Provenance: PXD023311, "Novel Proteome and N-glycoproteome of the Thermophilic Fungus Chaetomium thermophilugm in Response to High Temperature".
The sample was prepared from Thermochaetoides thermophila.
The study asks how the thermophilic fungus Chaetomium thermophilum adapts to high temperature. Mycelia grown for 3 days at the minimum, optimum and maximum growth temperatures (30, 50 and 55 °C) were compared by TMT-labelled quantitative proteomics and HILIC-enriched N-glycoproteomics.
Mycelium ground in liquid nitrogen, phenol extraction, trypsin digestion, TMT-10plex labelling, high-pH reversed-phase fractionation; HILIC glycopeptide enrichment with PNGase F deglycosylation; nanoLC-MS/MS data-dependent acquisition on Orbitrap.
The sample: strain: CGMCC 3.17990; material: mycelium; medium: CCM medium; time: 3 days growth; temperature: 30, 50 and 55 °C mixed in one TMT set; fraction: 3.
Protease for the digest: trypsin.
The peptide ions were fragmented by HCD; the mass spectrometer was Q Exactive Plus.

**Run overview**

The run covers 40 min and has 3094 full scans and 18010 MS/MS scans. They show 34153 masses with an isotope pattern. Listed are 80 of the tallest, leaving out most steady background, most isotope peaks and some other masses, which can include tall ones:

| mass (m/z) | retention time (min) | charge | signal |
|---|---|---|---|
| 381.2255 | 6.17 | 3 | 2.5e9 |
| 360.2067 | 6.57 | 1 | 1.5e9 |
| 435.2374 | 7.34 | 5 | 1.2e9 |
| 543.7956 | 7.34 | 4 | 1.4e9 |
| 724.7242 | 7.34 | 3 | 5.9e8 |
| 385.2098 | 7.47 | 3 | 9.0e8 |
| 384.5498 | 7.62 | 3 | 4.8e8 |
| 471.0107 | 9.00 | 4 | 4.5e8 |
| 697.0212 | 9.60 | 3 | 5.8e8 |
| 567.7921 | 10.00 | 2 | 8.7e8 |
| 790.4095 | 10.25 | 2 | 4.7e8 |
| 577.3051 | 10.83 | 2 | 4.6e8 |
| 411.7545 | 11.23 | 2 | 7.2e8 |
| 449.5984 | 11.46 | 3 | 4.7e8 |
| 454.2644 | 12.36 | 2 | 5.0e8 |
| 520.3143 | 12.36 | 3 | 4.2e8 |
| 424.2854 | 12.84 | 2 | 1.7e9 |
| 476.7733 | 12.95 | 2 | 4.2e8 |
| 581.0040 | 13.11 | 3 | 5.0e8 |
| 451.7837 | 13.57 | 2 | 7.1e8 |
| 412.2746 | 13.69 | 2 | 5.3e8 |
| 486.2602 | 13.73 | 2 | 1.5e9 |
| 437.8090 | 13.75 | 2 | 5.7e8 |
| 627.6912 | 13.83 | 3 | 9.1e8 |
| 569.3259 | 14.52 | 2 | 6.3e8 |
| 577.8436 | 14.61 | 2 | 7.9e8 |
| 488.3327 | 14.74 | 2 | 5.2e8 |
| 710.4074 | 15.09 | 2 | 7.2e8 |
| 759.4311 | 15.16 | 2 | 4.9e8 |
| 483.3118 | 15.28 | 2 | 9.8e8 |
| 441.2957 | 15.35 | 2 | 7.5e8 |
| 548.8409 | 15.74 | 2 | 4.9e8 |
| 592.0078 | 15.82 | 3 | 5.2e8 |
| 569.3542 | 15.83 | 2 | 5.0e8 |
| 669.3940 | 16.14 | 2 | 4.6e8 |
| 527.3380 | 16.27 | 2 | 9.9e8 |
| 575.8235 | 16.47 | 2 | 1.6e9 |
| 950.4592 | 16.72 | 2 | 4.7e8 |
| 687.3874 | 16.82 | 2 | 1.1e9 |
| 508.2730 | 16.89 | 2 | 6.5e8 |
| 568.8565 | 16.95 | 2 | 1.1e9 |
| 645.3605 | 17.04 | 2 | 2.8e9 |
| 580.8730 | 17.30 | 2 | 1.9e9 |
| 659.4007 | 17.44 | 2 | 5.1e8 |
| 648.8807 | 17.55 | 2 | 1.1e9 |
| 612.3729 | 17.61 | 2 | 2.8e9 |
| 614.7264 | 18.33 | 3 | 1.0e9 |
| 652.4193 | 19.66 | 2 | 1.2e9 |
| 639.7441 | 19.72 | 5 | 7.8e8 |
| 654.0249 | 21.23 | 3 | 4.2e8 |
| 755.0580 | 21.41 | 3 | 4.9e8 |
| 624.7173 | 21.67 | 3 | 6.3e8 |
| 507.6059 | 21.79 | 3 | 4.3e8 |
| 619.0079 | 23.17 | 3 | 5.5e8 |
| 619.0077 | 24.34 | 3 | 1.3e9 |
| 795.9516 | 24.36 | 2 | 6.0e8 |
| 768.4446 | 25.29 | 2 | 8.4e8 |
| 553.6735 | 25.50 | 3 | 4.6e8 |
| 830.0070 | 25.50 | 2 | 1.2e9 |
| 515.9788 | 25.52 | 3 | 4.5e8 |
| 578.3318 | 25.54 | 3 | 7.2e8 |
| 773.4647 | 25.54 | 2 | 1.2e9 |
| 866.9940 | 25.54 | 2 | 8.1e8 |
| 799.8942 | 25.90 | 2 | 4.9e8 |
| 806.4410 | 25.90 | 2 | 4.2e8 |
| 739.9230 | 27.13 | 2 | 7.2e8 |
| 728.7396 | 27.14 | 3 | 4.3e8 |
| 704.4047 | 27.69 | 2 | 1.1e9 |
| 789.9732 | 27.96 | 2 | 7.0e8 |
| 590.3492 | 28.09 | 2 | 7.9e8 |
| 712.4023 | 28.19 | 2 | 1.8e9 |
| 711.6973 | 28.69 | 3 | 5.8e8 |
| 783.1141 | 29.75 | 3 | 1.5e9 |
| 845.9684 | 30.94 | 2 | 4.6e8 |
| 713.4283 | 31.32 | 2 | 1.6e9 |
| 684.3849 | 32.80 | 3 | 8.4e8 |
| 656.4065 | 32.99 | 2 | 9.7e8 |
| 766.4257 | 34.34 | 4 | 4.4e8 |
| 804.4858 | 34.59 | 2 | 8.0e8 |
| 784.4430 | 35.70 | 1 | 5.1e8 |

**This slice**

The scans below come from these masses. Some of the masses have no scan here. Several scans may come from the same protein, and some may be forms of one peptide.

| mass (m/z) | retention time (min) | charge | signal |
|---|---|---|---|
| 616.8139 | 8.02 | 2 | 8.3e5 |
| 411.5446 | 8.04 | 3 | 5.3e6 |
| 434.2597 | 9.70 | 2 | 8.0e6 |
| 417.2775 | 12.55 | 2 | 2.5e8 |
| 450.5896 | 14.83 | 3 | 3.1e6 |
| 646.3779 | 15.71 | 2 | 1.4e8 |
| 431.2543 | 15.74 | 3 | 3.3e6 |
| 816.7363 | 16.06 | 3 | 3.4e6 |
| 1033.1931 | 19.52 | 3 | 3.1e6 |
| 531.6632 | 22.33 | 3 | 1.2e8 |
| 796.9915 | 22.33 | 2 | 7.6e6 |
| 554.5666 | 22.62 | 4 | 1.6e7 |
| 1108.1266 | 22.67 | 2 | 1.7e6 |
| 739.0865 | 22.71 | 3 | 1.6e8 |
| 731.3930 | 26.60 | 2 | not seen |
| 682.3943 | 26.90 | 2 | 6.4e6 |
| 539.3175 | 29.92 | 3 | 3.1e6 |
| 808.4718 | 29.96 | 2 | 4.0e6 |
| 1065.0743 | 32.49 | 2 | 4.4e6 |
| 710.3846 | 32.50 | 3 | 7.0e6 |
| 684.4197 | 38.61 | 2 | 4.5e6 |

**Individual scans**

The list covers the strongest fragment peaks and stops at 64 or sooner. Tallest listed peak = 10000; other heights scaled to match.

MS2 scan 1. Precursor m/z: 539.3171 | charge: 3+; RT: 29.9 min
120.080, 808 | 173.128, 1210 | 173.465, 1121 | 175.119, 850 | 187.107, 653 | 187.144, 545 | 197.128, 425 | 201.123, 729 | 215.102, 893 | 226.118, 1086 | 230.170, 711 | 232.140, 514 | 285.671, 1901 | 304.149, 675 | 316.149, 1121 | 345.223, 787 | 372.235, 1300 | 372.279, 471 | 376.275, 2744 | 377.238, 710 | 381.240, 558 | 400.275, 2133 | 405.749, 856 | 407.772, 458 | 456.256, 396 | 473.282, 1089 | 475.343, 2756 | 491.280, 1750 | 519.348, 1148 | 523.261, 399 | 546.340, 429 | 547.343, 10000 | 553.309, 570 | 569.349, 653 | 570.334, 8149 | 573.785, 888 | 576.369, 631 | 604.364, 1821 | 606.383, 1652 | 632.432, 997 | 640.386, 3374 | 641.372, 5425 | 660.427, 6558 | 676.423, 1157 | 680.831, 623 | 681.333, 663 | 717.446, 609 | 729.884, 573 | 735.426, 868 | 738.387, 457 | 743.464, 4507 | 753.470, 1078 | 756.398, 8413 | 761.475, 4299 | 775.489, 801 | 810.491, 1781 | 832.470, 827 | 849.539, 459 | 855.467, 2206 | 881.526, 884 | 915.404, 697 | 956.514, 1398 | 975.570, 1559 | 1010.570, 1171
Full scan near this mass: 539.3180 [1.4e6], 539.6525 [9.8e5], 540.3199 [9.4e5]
Candidate: [TMT6plex]-GLFITVDAPQLGR [secure]
Annotated peaks: F immonium = 120.080, int(TV-CO) = 173.128, y1 = 175.119, int(VD-CO) = 187.107, int(TV) = 201.123, int(VD) = 215.102, int(PQ) = 226.118, whole tag = 230.170, y2 = 232.140, y5++ = 285.671, int(TVD) = 316.149, y3 = 345.223, a2 = 372.279, b2 = 400.275, y4-NH3 = 456.256, y4 = 473.282, a3 = 519.348, b3 = 547.343, y5-NH3 = 553.309, y5 = 570.334, a4 = 632.432, y6 = 641.372, b4 = 660.427, y7-H2O = 738.387, b5-H2O = 743.464, y7 = 756.398, b5 = 761.475, y8 = 855.467, y9 = 956.514, b7 = 975.570

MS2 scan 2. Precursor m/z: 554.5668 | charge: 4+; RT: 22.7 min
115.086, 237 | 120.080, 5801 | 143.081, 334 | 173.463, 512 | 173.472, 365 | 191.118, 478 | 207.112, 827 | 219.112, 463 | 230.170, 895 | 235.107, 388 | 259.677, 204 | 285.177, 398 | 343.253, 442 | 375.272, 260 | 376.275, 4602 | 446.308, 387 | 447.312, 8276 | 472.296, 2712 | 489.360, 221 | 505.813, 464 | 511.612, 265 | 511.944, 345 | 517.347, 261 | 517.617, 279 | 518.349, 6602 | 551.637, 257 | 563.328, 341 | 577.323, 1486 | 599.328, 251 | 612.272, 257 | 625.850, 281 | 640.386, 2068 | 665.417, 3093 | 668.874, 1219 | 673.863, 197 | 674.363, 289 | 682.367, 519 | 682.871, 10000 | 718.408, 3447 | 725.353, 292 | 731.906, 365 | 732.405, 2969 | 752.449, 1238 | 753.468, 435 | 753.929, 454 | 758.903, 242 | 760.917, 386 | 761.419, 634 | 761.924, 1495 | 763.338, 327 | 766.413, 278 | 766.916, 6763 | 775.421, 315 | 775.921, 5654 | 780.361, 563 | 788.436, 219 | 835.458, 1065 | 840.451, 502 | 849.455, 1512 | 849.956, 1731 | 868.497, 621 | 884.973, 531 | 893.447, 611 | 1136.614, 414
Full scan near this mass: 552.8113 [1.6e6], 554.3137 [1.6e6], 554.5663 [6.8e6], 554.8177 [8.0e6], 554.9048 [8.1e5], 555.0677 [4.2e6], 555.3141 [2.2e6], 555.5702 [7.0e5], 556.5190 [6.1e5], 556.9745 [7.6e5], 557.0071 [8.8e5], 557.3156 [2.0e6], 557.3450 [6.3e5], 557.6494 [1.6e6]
Candidate: [TMT6plex]-LEPALDREPNVSFAAK[TMT6plex] [secure]
Annotated peaks: int(AA-CO) = 115.086, F immonium = 120.080, int(AA) = 143.081, int(FA-CO) = 191.118, int(SF-CO) = 207.112, int(FA) = 219.112, whole tag = 230.170, int(SF) = 235.107, y3++ = 259.677, b1 = 343.253, y1 = 376.275, y2 = 447.312, b2 = 472.296, y3 = 518.349, b8++ = 577.323, b9++ = 625.850, b4 = 640.386, y4 = 665.417, b10-H2O++ = 673.863, b10-NH3++ = 674.363, b10++ = 682.871, b11++ = 732.405, y5 = 752.449, b5 = 753.468, b12-H2O++ = 766.916, b12++ = 775.921, y12++ = 788.436, b13-H2O++ = 840.451, b13++ = 849.455, b13++ isotope = 849.956, b6 = 868.497, b14++ = 884.973, b8-NH3 = 1136.614

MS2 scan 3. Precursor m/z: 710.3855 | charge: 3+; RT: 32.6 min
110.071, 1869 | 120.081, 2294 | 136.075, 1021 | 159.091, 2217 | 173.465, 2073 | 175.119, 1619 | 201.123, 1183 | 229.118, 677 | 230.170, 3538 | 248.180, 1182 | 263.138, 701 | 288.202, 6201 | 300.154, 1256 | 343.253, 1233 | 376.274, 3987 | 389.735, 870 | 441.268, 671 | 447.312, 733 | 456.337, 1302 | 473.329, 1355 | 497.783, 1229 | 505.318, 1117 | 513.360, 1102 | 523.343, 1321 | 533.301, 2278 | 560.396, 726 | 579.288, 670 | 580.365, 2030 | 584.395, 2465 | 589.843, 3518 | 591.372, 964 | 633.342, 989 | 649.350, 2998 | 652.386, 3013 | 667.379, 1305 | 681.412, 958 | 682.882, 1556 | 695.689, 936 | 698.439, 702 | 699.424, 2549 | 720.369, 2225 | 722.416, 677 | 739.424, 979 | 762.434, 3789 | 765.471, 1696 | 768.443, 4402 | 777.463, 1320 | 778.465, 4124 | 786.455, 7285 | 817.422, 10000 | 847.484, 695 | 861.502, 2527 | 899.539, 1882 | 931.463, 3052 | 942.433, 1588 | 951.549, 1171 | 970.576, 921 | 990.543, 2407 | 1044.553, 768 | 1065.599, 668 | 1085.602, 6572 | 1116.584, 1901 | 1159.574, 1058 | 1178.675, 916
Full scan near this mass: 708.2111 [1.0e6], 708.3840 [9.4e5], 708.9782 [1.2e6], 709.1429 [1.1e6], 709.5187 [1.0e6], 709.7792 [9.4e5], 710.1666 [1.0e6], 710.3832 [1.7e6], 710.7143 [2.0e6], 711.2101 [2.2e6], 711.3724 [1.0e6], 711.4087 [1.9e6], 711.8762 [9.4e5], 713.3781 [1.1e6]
Candidate: [TMT6plex]-LIGAN[Deamidated]SIADLNPSMVDIR [secure]
Annotated peaks: y1 = 175.119, int(SI) = 201.123, int(DL) = 229.118, whole tag = 230.170, y2 = 288.202, int(IAD) = 300.154, b1 = 343.253, b2 = 456.337, b3 = 513.360, b4 = 584.395, y5 = 633.342, b5-H2O = 681.412, b5 = 699.424, y6 = 720.369, b6-H2O = 768.443, b6 = 786.455, y7 = 817.422, b7 = 899.539, y8 = 931.463, b8 = 970.576, y9 = 1044.553, b9 = 1085.602, y10 = 1159.574

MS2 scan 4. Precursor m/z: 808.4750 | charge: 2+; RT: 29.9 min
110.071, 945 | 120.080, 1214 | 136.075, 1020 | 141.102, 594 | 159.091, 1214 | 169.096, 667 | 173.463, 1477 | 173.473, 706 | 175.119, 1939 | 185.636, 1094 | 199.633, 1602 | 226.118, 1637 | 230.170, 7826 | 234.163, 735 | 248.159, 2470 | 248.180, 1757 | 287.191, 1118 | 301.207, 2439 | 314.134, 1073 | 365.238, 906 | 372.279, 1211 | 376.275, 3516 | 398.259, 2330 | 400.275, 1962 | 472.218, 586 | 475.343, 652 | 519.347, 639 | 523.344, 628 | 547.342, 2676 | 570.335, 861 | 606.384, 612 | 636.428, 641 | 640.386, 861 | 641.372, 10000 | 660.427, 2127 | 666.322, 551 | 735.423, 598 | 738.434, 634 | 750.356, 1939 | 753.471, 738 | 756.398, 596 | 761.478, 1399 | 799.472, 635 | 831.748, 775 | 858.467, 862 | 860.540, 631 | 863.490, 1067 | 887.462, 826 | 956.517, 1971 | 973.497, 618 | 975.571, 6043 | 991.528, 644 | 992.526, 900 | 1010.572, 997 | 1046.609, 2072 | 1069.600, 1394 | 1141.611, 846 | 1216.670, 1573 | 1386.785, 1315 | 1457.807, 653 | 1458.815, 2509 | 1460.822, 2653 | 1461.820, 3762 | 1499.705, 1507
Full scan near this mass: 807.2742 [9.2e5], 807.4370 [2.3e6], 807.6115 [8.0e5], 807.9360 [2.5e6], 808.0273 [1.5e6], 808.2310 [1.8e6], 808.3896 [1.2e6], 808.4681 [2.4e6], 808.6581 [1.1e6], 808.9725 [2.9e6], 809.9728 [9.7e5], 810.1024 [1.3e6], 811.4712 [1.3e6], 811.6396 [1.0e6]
The same neutral mass as scan 1, at another charge and at about the same time. Shared peaks include scan 1's b4, b5, b7, y1, y5, y6, y7 and y9.
Candidate: [TMT6plex]-GLFITVDAPQLGR [probable]
Annotated peaks: F immonium = 120.080, y1 = 175.119, whole tag = 230.170, b1 = 287.191, a2 = 372.279, b2 = 400.275, a3 = 519.347, b3 = 547.342, y5 = 570.335, y6 = 641.372, b4 = 660.427, y7 = 756.398, b5 = 761.478, parent-H2O++ = 799.472, b6 = 860.540, y9 = 956.517, b7 = 975.571, b8 = 1046.609, y10 = 1069.600, y11 = 1216.670

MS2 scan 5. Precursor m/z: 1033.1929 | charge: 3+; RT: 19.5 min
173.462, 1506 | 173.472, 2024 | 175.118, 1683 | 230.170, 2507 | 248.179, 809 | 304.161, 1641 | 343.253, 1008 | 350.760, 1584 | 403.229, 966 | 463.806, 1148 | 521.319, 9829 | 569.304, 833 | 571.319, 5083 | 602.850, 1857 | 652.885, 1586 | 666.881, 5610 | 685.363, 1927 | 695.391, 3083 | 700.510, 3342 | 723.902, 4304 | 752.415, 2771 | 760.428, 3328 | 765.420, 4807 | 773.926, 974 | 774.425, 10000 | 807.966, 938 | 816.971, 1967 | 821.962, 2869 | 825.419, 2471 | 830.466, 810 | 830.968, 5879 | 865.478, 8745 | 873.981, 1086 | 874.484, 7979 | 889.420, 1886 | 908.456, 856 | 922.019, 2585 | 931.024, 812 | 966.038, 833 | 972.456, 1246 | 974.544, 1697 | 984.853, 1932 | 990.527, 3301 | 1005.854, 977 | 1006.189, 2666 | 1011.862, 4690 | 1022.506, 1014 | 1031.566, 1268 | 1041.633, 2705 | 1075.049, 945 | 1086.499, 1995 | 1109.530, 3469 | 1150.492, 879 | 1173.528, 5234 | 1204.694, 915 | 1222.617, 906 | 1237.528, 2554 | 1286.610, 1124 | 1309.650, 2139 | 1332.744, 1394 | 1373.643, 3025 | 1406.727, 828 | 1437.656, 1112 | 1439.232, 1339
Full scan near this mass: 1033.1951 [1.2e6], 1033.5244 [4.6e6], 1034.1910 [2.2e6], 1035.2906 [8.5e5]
Candidate: [TMT6plex]-LK[TMT6plex]PEDYQGGTISISNM[Oxidation]GM[Oxidation]NPAVER [secure]
Annotated peaks: y1 = 175.118, whole tag = 230.170, y2 = 304.161, b1 = 343.253, b2++ = 350.760, y3 = 403.229, b4++ = 463.806, b5++ = 521.319, y5 = 571.319, b6++ = 602.850, b7++ = 666.881, y6 = 685.363, b8++ = 695.391, b2 = 700.510, b9++ = 723.902, b10-H2O++ = 765.420, b10++ = 774.425, b11-H2O++ = 821.962, y8-CH4SO = 825.419, b11++ = 830.968, b12-H2O++ = 865.478, b12++ = 874.484, y8 = 889.420, b13-H2O++ = 922.019, b13++ = 931.024, y9-CH4SO = 972.456, b14++ = 974.544, parent-CH4SO+++ = 1011.862, b15++ = 1031.566, b5 = 1041.633, y10-CH4SO = 1086.499, y10 = 1150.492, y11-CH4SO = 1173.528, b6 = 1204.694, y11 = 1237.528, y12-CH4SO = 1286.610, b7 = 1332.744, y13-CH4SO = 1373.643

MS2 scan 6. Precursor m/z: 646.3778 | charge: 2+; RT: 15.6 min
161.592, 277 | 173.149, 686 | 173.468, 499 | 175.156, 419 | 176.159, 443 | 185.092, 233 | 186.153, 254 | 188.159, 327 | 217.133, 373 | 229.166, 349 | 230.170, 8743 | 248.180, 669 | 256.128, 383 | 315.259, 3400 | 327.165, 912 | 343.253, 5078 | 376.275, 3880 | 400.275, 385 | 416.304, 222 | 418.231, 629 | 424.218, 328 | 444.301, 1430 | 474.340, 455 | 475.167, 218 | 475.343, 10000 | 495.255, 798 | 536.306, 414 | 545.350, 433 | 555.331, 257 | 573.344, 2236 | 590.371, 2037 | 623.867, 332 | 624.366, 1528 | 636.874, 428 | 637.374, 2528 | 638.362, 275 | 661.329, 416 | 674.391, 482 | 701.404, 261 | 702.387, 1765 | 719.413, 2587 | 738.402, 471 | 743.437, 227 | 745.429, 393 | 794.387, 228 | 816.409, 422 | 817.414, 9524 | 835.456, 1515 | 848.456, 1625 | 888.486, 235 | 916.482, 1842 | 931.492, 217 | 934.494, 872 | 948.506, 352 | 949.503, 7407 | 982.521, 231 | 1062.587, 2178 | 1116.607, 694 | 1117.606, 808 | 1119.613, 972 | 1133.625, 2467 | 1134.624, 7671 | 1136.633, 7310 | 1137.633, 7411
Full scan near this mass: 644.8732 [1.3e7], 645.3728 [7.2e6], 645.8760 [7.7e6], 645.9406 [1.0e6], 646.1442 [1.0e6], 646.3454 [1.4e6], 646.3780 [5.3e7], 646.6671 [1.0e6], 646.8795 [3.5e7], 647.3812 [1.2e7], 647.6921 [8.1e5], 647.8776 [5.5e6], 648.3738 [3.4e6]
Candidate: [TMT6plex]-ITEEDVK[TMT6plex] [secure]
Annotated peaks: whole tag = 230.170, a1 = 315.259, b1 = 343.253, y1 = 376.275, a2 = 416.304, b2 = 444.301, int(TEED) = 475.167, y2 = 475.343, a3 = 545.350, b3-H2O = 555.331, b3 = 573.344, y3 = 590.371, parent-H2O++ = 637.374, a4 = 674.391, y4-H2O = 701.404, b4 = 702.387, y4 = 719.413, b5 = 817.414, y5 = 848.456, a6 = 888.486, b6 = 916.482, y6-H2O = 931.492, y6 = 949.503

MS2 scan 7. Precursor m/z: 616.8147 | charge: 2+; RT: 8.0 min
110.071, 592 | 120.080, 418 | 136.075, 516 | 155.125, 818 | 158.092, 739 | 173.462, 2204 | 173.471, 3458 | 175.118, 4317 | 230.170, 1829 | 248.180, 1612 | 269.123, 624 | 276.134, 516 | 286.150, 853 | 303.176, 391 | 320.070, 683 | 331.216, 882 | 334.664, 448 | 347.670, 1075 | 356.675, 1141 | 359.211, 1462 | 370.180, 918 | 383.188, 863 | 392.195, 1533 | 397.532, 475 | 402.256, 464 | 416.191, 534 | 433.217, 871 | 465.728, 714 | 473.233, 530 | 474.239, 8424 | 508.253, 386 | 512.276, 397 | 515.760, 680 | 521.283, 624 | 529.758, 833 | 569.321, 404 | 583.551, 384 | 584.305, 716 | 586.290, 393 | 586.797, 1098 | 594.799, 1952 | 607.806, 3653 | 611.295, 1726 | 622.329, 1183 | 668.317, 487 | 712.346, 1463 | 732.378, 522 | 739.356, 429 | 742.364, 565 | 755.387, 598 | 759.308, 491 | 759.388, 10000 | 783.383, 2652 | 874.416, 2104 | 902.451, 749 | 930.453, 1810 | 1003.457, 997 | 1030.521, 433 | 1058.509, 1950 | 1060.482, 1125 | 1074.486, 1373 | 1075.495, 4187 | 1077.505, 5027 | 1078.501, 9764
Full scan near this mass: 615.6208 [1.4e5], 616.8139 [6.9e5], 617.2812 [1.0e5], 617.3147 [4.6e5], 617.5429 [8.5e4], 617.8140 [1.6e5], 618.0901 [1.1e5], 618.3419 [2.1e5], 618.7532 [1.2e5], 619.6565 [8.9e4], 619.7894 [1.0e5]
Candidate: [TMT6plex]-EN[Deamidated]HTAFQR [secure]
Annotated peaks: H immonium = 110.071, F immonium = 120.080, y1-NH3 = 158.092, y1 = 175.118, whole tag = 230.170, int(FQ) = 276.134, y2-NH3 = 286.150, y2 = 303.176, a1 = 331.216, b4-H2O++ = 347.670, b4++ = 356.675, b1 = 359.211, b5-H2O++ = 383.188, b5++ = 392.195, y3-NH3 = 433.217, b6++ = 465.728, b2 = 474.239, y4 = 521.283, b7++ = 529.758, parent-H2O++ = 607.806, b3 = 611.295, y5 = 622.329, b4 = 712.346, y6-NH3 = 742.364, a5 = 755.387, y6 = 759.388, b5 = 783.383, y7 = 874.416, a6 = 902.451, b6 = 930.453, b7 = 1058.509

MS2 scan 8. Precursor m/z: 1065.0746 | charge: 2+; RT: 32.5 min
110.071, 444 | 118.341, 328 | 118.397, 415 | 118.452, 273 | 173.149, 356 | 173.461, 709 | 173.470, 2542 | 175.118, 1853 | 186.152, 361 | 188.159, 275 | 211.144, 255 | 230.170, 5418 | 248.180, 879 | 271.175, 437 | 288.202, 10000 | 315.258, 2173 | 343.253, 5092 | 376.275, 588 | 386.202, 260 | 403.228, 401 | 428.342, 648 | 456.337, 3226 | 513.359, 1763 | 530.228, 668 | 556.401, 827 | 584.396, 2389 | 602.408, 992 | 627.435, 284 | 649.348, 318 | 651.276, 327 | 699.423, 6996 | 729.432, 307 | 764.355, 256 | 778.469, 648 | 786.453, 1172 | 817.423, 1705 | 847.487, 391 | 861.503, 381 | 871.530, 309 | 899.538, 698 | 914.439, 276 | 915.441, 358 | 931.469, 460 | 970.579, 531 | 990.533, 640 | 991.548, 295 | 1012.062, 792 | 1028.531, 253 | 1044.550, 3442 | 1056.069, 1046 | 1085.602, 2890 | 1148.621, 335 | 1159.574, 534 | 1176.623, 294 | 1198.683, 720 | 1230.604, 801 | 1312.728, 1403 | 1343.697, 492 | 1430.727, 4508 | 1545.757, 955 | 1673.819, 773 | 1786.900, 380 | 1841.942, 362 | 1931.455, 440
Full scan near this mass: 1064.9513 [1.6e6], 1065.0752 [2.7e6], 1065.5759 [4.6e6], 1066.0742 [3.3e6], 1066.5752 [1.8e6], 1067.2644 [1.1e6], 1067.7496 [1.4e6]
Same neutral mass as scan 3, in a different charge state and at about the same time. Recurring here: that scan's b8, b9, y1, y2, y7, y8, y9 and y10.
Candidate: [TMT6plex]-LIGAN[Deamidated]SIADLNPSMVDIR [secure]
Annotated peaks: y1 = 175.118, whole tag = 230.170, y2-NH3 = 271.175, y2 = 288.202, a1 = 315.258, b1 = 343.253, y3-NH3 = 386.202, y3 = 403.228, a2 = 428.342, b2 = 456.337, b3 = 513.359, int(PSMVD) = 530.228, a4 = 556.401, b4 = 584.396, b5 = 699.423, b6 = 786.453, y7 = 817.423, b7 = 899.538, y8-NH3 = 914.439, y8 = 931.469, b8 = 970.579, y9 = 1044.550, parent-H2O++ = 1056.069, b9 = 1085.602, y10 = 1159.574, b10 = 1198.683, y11 = 1230.604, b11 = 1312.728, y12 = 1343.697, y13 = 1430.727, y14 = 1545.757, y16 = 1673.819, y17 = 1786.900, b16 = 1841.942

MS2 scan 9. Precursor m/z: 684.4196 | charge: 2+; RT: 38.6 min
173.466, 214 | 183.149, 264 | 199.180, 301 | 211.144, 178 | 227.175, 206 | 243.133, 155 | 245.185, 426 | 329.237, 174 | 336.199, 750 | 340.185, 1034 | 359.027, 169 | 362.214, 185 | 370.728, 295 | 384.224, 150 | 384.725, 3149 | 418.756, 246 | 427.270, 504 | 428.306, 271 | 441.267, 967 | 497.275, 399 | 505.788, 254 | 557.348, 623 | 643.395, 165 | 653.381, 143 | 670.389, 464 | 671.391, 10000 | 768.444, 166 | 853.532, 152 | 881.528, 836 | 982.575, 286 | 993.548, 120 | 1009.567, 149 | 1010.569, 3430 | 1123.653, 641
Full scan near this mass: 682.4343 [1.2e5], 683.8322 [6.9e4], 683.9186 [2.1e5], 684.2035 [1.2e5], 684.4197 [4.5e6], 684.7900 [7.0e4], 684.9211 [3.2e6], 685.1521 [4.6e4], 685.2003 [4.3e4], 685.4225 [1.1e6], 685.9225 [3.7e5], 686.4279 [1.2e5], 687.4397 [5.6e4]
Candidate: [TMT6plex]-VVENPLELLL [secure]
Annotated peaks: int(PL-CO) = 183.149, int(PL) = 211.144, y2-H2O = 227.175, int(LE) = 243.133, y2 = 245.185, b1 = 329.237, int(PLE) = 340.185, b2 = 428.306, b3 = 557.348, a4 = 643.395, b4-H2O = 653.381, b4 = 671.391, b5 = 768.444, a6 = 853.532, b6 = 881.528, a7 = 982.575, b7-NH3 = 993.548, b7 = 1010.569, b8 = 1123.653

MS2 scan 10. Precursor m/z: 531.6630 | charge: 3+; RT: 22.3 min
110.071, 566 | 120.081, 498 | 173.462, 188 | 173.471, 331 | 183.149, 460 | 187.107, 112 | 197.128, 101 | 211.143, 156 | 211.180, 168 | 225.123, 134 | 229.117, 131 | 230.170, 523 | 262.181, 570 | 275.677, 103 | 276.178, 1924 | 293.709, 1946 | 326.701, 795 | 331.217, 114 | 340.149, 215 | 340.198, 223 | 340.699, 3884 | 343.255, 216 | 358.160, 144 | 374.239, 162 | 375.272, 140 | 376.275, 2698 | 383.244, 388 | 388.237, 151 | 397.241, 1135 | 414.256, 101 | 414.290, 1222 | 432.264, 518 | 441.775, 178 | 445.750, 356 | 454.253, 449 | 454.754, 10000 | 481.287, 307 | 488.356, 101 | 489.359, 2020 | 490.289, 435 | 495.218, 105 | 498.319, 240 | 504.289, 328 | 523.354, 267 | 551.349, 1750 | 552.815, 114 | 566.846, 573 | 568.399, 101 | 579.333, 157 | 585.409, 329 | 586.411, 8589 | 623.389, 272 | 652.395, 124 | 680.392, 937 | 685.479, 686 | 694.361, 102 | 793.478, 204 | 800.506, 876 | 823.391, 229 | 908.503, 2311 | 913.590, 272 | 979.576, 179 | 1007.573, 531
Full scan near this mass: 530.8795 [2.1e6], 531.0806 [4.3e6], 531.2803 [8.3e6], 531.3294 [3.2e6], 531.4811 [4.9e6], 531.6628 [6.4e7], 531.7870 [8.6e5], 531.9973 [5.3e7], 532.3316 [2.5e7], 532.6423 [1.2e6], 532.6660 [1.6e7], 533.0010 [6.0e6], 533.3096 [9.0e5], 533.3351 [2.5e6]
Candidate: [TMT6plex]-LAHELDVPLK[TMT6plex] [secure]
Annotated peaks: H immonium = 110.071, int(PL-CO) = 183.149, int(VP) = 197.128, int(PL) = 211.143, int(LD) = 229.117, whole tag = 230.170, b3++ = 276.178, y3++ = 293.709, int(ELD-H2O) = 340.149, b4++ = 340.699, b1 = 343.255, int(ELD) = 358.160, y1 = 376.275, b5-H2O++ = 388.237, b5++ = 397.241, b2 = 414.290, b6-H2O++ = 445.750, b6++ = 454.754, y2 = 489.359, int(HELD) = 495.218, b7++ = 504.289, a3 = 523.354, b3 = 551.349, b8++ = 552.815, y3-H2O = 568.399, y3 = 586.411, a4 = 652.395, b4 = 680.392, y4 = 685.479, b5 = 793.478, y5 = 800.506, b6 = 908.503, y6 = 913.590, a7 = 979.576, b7 = 1007.573

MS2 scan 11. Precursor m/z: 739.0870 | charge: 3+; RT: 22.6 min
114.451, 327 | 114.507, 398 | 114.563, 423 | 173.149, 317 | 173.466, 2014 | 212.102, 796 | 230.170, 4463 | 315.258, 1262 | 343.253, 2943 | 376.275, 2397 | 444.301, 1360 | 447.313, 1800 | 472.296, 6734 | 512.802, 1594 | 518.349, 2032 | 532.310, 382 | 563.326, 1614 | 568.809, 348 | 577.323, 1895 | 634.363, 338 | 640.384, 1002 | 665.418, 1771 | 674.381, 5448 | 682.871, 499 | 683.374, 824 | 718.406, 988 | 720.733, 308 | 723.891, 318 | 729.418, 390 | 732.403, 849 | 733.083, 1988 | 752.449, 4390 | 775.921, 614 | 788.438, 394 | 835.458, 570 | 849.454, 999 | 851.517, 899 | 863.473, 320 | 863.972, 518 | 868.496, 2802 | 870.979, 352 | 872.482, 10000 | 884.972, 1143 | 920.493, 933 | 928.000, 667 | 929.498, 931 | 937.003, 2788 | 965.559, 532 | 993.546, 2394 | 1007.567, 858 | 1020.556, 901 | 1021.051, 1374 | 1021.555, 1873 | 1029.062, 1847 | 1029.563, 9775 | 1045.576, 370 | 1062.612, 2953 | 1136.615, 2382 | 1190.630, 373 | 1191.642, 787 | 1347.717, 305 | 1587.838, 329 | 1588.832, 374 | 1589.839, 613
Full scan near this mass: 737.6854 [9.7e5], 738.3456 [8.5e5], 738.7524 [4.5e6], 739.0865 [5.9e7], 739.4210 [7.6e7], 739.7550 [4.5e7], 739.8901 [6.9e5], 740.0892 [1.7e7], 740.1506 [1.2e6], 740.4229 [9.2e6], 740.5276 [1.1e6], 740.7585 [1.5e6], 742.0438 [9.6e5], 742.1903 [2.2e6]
The same neutral mass as scan 2, in a different charge state and at about the same time. The peaks in common include scan 2's b13++, b14++, y1, y2, y3, y4, y5 and y12++.
Candidate: [TMT6plex]-LEPALDREPNVSFAAK[TMT6plex] [secure]
Annotated peaks: int(PN) = 212.102, whole tag = 230.170, a1 = 315.258, b1 = 343.253, y1 = 376.275, a2 = 444.301, y2 = 447.313, b2 = 472.296, b7++ = 512.802, y3 = 518.349, b8-NH3++ = 568.809, b8++ = 577.323, b4 = 640.384, y4 = 665.418, y10++ = 674.381, b10++ = 682.871, b10++ isotope = 683.374, b11-NH3++ = 723.891, b11++ = 732.403, parent-H2O+++ = 733.083, y5 = 752.449, b12++ = 775.921, y12++ = 788.438, b13++ = 849.454, y6 = 851.517, y14-H2O++ = 863.473, y14-NH3++ = 863.972, b6 = 868.496, y14++ = 872.482, b14++ = 884.972, b15++ = 920.493, y15-H2O++ = 928.000, y15++ = 937.003, y7 = 965.559, b7-NH3 = 1007.567, y8-NH3 = 1045.576, y8 = 1062.612, b8-NH3 = 1136.615, b10-NH3 = 1347.717

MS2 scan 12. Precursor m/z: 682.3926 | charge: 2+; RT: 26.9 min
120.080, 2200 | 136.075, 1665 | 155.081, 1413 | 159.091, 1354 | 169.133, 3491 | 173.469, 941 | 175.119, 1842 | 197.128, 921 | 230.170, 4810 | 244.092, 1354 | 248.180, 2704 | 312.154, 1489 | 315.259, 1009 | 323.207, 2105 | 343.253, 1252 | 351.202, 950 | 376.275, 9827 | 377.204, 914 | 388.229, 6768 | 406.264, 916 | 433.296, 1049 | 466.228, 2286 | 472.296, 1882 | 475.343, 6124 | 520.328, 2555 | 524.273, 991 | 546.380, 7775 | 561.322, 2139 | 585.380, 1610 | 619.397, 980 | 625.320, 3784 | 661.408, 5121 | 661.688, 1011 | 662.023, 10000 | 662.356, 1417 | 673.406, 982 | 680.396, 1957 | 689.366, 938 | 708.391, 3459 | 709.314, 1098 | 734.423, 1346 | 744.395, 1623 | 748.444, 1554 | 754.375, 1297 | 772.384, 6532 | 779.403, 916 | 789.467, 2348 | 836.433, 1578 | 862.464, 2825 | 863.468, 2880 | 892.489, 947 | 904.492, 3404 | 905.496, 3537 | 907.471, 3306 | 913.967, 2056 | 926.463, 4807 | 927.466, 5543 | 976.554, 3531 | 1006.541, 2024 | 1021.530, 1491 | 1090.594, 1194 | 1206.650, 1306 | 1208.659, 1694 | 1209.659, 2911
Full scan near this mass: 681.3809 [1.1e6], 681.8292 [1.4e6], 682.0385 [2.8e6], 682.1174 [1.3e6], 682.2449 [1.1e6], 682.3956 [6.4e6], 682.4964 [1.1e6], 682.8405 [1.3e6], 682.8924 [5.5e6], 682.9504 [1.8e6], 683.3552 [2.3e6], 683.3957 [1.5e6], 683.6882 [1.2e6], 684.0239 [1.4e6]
Candidate: [TMT6plex]-IEIYIDGGVR [secure]
Annotated peaks: Y immonium = 136.075, y1 = 175.119, whole tag = 230.170, a1 = 315.259, b1 = 343.253, y4 = 388.229, b2 = 472.296, b3 = 585.380, b4 = 748.444, y7 = 779.403, y8 = 892.489, b6 = 976.554, y9 = 1021.530, b8 = 1090.594

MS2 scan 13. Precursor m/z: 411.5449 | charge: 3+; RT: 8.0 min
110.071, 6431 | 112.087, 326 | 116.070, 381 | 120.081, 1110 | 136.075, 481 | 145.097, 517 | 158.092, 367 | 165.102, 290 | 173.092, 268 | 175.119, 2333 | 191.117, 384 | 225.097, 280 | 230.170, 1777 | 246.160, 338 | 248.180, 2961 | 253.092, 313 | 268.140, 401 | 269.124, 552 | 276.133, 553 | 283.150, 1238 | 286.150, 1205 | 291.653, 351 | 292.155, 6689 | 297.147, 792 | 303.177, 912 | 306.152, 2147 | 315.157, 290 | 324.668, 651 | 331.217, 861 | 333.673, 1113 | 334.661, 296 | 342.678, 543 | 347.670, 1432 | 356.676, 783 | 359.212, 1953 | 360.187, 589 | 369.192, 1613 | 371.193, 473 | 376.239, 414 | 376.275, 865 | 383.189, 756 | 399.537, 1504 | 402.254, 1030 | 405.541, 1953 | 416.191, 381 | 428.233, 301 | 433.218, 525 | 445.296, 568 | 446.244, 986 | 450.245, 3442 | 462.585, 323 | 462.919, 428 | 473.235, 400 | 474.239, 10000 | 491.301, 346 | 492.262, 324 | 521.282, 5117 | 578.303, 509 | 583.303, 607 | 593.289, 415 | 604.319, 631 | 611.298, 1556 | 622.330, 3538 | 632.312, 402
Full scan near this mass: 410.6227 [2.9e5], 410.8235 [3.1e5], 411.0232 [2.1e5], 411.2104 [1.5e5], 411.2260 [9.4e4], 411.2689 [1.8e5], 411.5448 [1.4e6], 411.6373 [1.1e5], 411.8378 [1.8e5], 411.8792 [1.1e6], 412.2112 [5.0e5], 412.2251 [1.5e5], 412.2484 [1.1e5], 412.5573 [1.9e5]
Same neutral mass as scan 7, in a different charge state and at about the same time. Shared peaks include that scan's b1, b2, b3, b4++, y1, y2, y4 and y5.
Candidate: [TMT6plex]-EN[Deamidated]HTAFQR [secure]
Annotated peaks: H immonium = 110.071, R-NH3 immonium = 112.087, F immonium = 120.081, int(TA-CO) = 145.097, y1-NH3 = 158.092, int(TA) = 173.092, y1 = 175.119, int(N[Deamidated]H-CO) = 225.097, whole tag = 230.170, int(N[Deamidated]H) = 253.092, int(FQ) = 276.133, y2-NH3 = 286.150, b3-H2O++ = 297.147, y2 = 303.177, b3++ = 306.152, a1 = 331.217, b4-H2O++ = 347.670, b4++ = 356.676, b1 = 359.212, y6-H2O++ = 371.193, b5-H2O++ = 383.189, parent-H2O+++ = 405.541, y3-NH3 = 433.218, a2 = 446.244, y3 = 450.245, b2 = 474.239, y4 = 521.282, a3 = 583.303, b3-H2O = 593.289, y5-H2O = 604.319, b3 = 611.298, y5 = 622.330

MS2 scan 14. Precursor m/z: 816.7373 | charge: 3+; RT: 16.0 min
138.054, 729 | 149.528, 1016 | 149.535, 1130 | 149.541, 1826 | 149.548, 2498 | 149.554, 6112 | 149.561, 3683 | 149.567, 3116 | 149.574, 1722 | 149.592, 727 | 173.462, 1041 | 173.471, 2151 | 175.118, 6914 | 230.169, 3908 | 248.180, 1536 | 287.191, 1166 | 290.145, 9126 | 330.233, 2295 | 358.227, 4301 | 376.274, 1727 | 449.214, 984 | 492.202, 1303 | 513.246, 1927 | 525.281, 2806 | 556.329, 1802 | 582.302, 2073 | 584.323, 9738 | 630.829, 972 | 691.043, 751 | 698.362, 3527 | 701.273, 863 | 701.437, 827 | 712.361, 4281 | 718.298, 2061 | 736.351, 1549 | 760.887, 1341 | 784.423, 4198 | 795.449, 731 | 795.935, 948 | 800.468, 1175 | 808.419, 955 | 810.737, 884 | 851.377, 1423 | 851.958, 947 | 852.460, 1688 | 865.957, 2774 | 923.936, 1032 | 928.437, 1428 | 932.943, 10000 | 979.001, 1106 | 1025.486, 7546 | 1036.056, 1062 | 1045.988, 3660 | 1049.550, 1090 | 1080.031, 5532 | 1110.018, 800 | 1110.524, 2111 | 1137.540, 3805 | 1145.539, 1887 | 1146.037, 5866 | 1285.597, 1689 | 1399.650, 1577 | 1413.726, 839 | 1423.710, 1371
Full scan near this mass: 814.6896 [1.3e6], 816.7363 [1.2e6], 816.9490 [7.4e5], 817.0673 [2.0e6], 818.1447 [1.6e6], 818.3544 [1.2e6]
Candidate: [TMT6plex]-GAPEPPRDNPYPPLPESDDR [secure]
Annotated peaks: y1 = 175.118, whole tag = 230.169, b1 = 287.191, y2 = 290.145, a2 = 330.233, b2 = 358.227, y4 = 492.202, y9++ = 513.246, b8++ = 525.281, a4 = 556.329, b9++ = 582.302, b4 = 584.323, b10++ = 630.829, y6-NH3 = 701.273, b11++ = 712.361, y6 = 718.298, b12++ = 760.887, parent-H2O+++ = 810.737, b14++ = 865.957, y16-H2O++ = 923.936, y8 = 928.437, y16++ = 932.943, b16++ = 979.001, y9 = 1025.486, y18++ = 1045.988, b8 = 1049.550, b18++ = 1080.031, b19++ = 1137.540, y11 = 1285.597, y12 = 1399.650, b11 = 1423.710

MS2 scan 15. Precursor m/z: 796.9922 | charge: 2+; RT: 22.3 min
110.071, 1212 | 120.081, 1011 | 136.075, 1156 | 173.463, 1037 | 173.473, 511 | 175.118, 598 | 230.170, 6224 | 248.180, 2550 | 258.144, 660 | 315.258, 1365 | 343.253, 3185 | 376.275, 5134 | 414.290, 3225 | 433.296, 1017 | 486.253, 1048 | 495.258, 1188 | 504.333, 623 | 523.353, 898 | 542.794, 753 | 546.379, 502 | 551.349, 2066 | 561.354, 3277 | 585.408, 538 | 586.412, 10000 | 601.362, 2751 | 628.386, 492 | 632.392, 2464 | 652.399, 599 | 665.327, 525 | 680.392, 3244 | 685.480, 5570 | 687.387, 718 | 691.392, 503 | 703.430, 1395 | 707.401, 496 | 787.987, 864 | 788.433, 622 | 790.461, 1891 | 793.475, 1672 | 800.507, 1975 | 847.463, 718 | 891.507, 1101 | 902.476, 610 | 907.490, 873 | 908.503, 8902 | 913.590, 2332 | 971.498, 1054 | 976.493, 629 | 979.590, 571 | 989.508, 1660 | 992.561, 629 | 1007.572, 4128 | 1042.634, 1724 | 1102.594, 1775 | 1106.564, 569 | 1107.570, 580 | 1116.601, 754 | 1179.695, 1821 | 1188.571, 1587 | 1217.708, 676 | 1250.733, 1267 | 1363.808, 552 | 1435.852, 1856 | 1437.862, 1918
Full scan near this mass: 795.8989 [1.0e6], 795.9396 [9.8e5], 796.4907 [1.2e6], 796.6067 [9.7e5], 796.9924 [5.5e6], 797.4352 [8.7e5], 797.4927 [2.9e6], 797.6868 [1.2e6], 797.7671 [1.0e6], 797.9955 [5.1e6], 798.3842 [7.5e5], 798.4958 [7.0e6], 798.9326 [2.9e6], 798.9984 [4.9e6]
Same neutral mass as scan 10, in a different charge state and at about the same time. Shared peaks include scan 10's b5, b6, b7, y1, y3, y4, y5 and y6.
Candidate: [TMT6plex]-LAHELDVPLK[TMT6plex] [secure]
Annotated peaks: H immonium = 110.071, whole tag = 230.170, a1 = 315.258, b1 = 343.253, y1 = 376.275, b2 = 414.290, a3 = 523.353, b3 = 551.349, y3 = 586.412, a4 = 652.399, b4 = 680.392, y4 = 685.480, parent-H2O++ = 787.987, b5 = 793.475, y5 = 800.507, b6 = 908.503, y6 = 913.590, b7 = 1007.572, y7 = 1042.634, y8 = 1179.695, b9 = 1217.708, y9 = 1250.733

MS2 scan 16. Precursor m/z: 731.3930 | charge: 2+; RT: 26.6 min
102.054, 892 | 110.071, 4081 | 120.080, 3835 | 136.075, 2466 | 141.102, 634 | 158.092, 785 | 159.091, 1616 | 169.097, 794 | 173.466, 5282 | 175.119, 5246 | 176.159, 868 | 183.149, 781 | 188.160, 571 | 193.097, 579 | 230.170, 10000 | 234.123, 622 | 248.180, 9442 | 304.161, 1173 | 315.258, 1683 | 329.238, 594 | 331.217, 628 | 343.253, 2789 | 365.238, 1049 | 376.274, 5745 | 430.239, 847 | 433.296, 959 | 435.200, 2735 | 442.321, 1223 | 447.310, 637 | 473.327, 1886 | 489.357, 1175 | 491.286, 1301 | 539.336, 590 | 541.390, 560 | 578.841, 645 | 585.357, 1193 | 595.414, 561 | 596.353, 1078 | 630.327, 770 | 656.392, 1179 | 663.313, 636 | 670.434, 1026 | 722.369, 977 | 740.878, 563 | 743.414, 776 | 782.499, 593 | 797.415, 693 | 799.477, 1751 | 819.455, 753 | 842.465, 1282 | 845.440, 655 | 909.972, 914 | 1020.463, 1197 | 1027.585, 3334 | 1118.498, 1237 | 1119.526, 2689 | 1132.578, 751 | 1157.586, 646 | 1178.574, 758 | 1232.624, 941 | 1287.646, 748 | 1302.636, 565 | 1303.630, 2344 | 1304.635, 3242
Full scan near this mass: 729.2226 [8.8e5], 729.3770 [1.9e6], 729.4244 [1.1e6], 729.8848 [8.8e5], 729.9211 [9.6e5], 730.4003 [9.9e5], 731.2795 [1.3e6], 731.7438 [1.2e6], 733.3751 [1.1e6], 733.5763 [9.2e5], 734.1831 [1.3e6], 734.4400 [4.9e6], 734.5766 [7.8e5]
Candidate: [TMT6plex]-IVVEELDMER [secure]
Annotated peaks: E immonium = 102.054, y1-NH3 = 158.092, y1 = 175.119, whole tag = 230.170, y2 = 304.161, a1 = 315.258, b1 = 343.253, y3 = 435.200, b2 = 442.321, b3 = 541.390, y5 = 663.313, b4 = 670.434, b5 = 799.477, y8 = 1020.463, b7 = 1027.585, y9 = 1119.526

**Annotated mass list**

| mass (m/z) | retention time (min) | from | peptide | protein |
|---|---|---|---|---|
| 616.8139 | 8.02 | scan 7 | [TMT6plex]-EN[Deamidated]HTAFQR | L-lactate dehydrogenase (cytochrome) (G0S561) |
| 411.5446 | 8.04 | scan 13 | [TMT6plex]-EN[Deamidated]HTAFQR | L-lactate dehydrogenase (cytochrome) (G0S561) |
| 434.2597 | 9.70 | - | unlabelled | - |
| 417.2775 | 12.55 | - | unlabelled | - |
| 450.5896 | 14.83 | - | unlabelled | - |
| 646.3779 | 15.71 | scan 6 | [TMT6plex]-ITEEDVK[TMT6plex] | CTHT_0032020 |
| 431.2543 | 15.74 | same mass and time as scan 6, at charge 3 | [TMT6plex]-ITEEDVK[TMT6plex] | CTHT_0032020 |
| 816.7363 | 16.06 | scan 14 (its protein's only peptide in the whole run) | [TMT6plex]-GAPEPPRDNPYPPLPESDDR | Zn(2)-C6 fungal-type domain-containing protein (G0S0X8) (rests on one peptide) |
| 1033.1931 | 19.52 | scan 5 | [TMT6plex]-LK[TMT6plex]PEDYQGGTISISNM[Oxidation]GM[Oxidation]NPAVER | CTHT_0032020 |
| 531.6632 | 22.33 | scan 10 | [TMT6plex]-LAHELDVPLK[TMT6plex] | CTHT_0032020 |
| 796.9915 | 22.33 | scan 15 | [TMT6plex]-LAHELDVPLK[TMT6plex] | CTHT_0032020 |
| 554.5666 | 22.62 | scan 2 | [TMT6plex]-LEPALDREPNVSFAAK[TMT6plex] | CTHT_0032020 |
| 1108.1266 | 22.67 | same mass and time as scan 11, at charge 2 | [TMT6plex]-LEPALDREPNVSFAAK[TMT6plex] | CTHT_0032020 |
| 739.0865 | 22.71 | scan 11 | [TMT6plex]-LEPALDREPNVSFAAK[TMT6plex] | CTHT_0032020 |
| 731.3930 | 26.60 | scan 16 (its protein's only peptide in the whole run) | [TMT6plex]-IVVEELDMER | Uncharacterized protein (G0SD55) (rests on one peptide) |
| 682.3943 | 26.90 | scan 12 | [TMT6plex]-IEIYIDGGVR | L-lactate dehydrogenase (cytochrome) (G0S561) |
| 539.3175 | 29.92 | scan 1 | [TMT6plex]-GLFITVDAPQLGR | L-lactate dehydrogenase (cytochrome) (G0S561) |
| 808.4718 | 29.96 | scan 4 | [TMT6plex]-GLFITVDAPQLGR | L-lactate dehydrogenase (cytochrome) (G0S561) |
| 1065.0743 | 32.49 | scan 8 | [TMT6plex]-LIGAN[Deamidated]SIADLNPSMVDIR | L-lactate dehydrogenase (cytochrome) (G0S561) |
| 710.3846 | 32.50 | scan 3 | [TMT6plex]-LIGAN[Deamidated]SIADLNPSMVDIR | L-lactate dehydrogenase (cytochrome) (G0S561) |
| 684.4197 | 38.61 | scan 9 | [TMT6plex]-VVENPLELLL | CTHT_0032020 |

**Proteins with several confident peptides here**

- Scans 1, 3, 4, 7, 8, 12 and 13: 4 peptides of L-lactate dehydrogenase (cytochrome) (CTHT_0032370, G0S561, Chaetomium thermophilum). These scans cover residues 143-150, 259-271, 385-394 and 445-462 of its 498 residues.
- Scans 2, 5, 6, 9, 10, 11 and 15: 5 peptides of Dihydrolipoyllysine-residue acetyltransferase component of pyruvate dehydrogenase complex, mitochondrial (CTHT_0032020, G0S4X6, Chaetomium thermophilum). These scans cover residues 168-183, 185-194, 205-211, 361-384 and 450-459 of its 459 residues.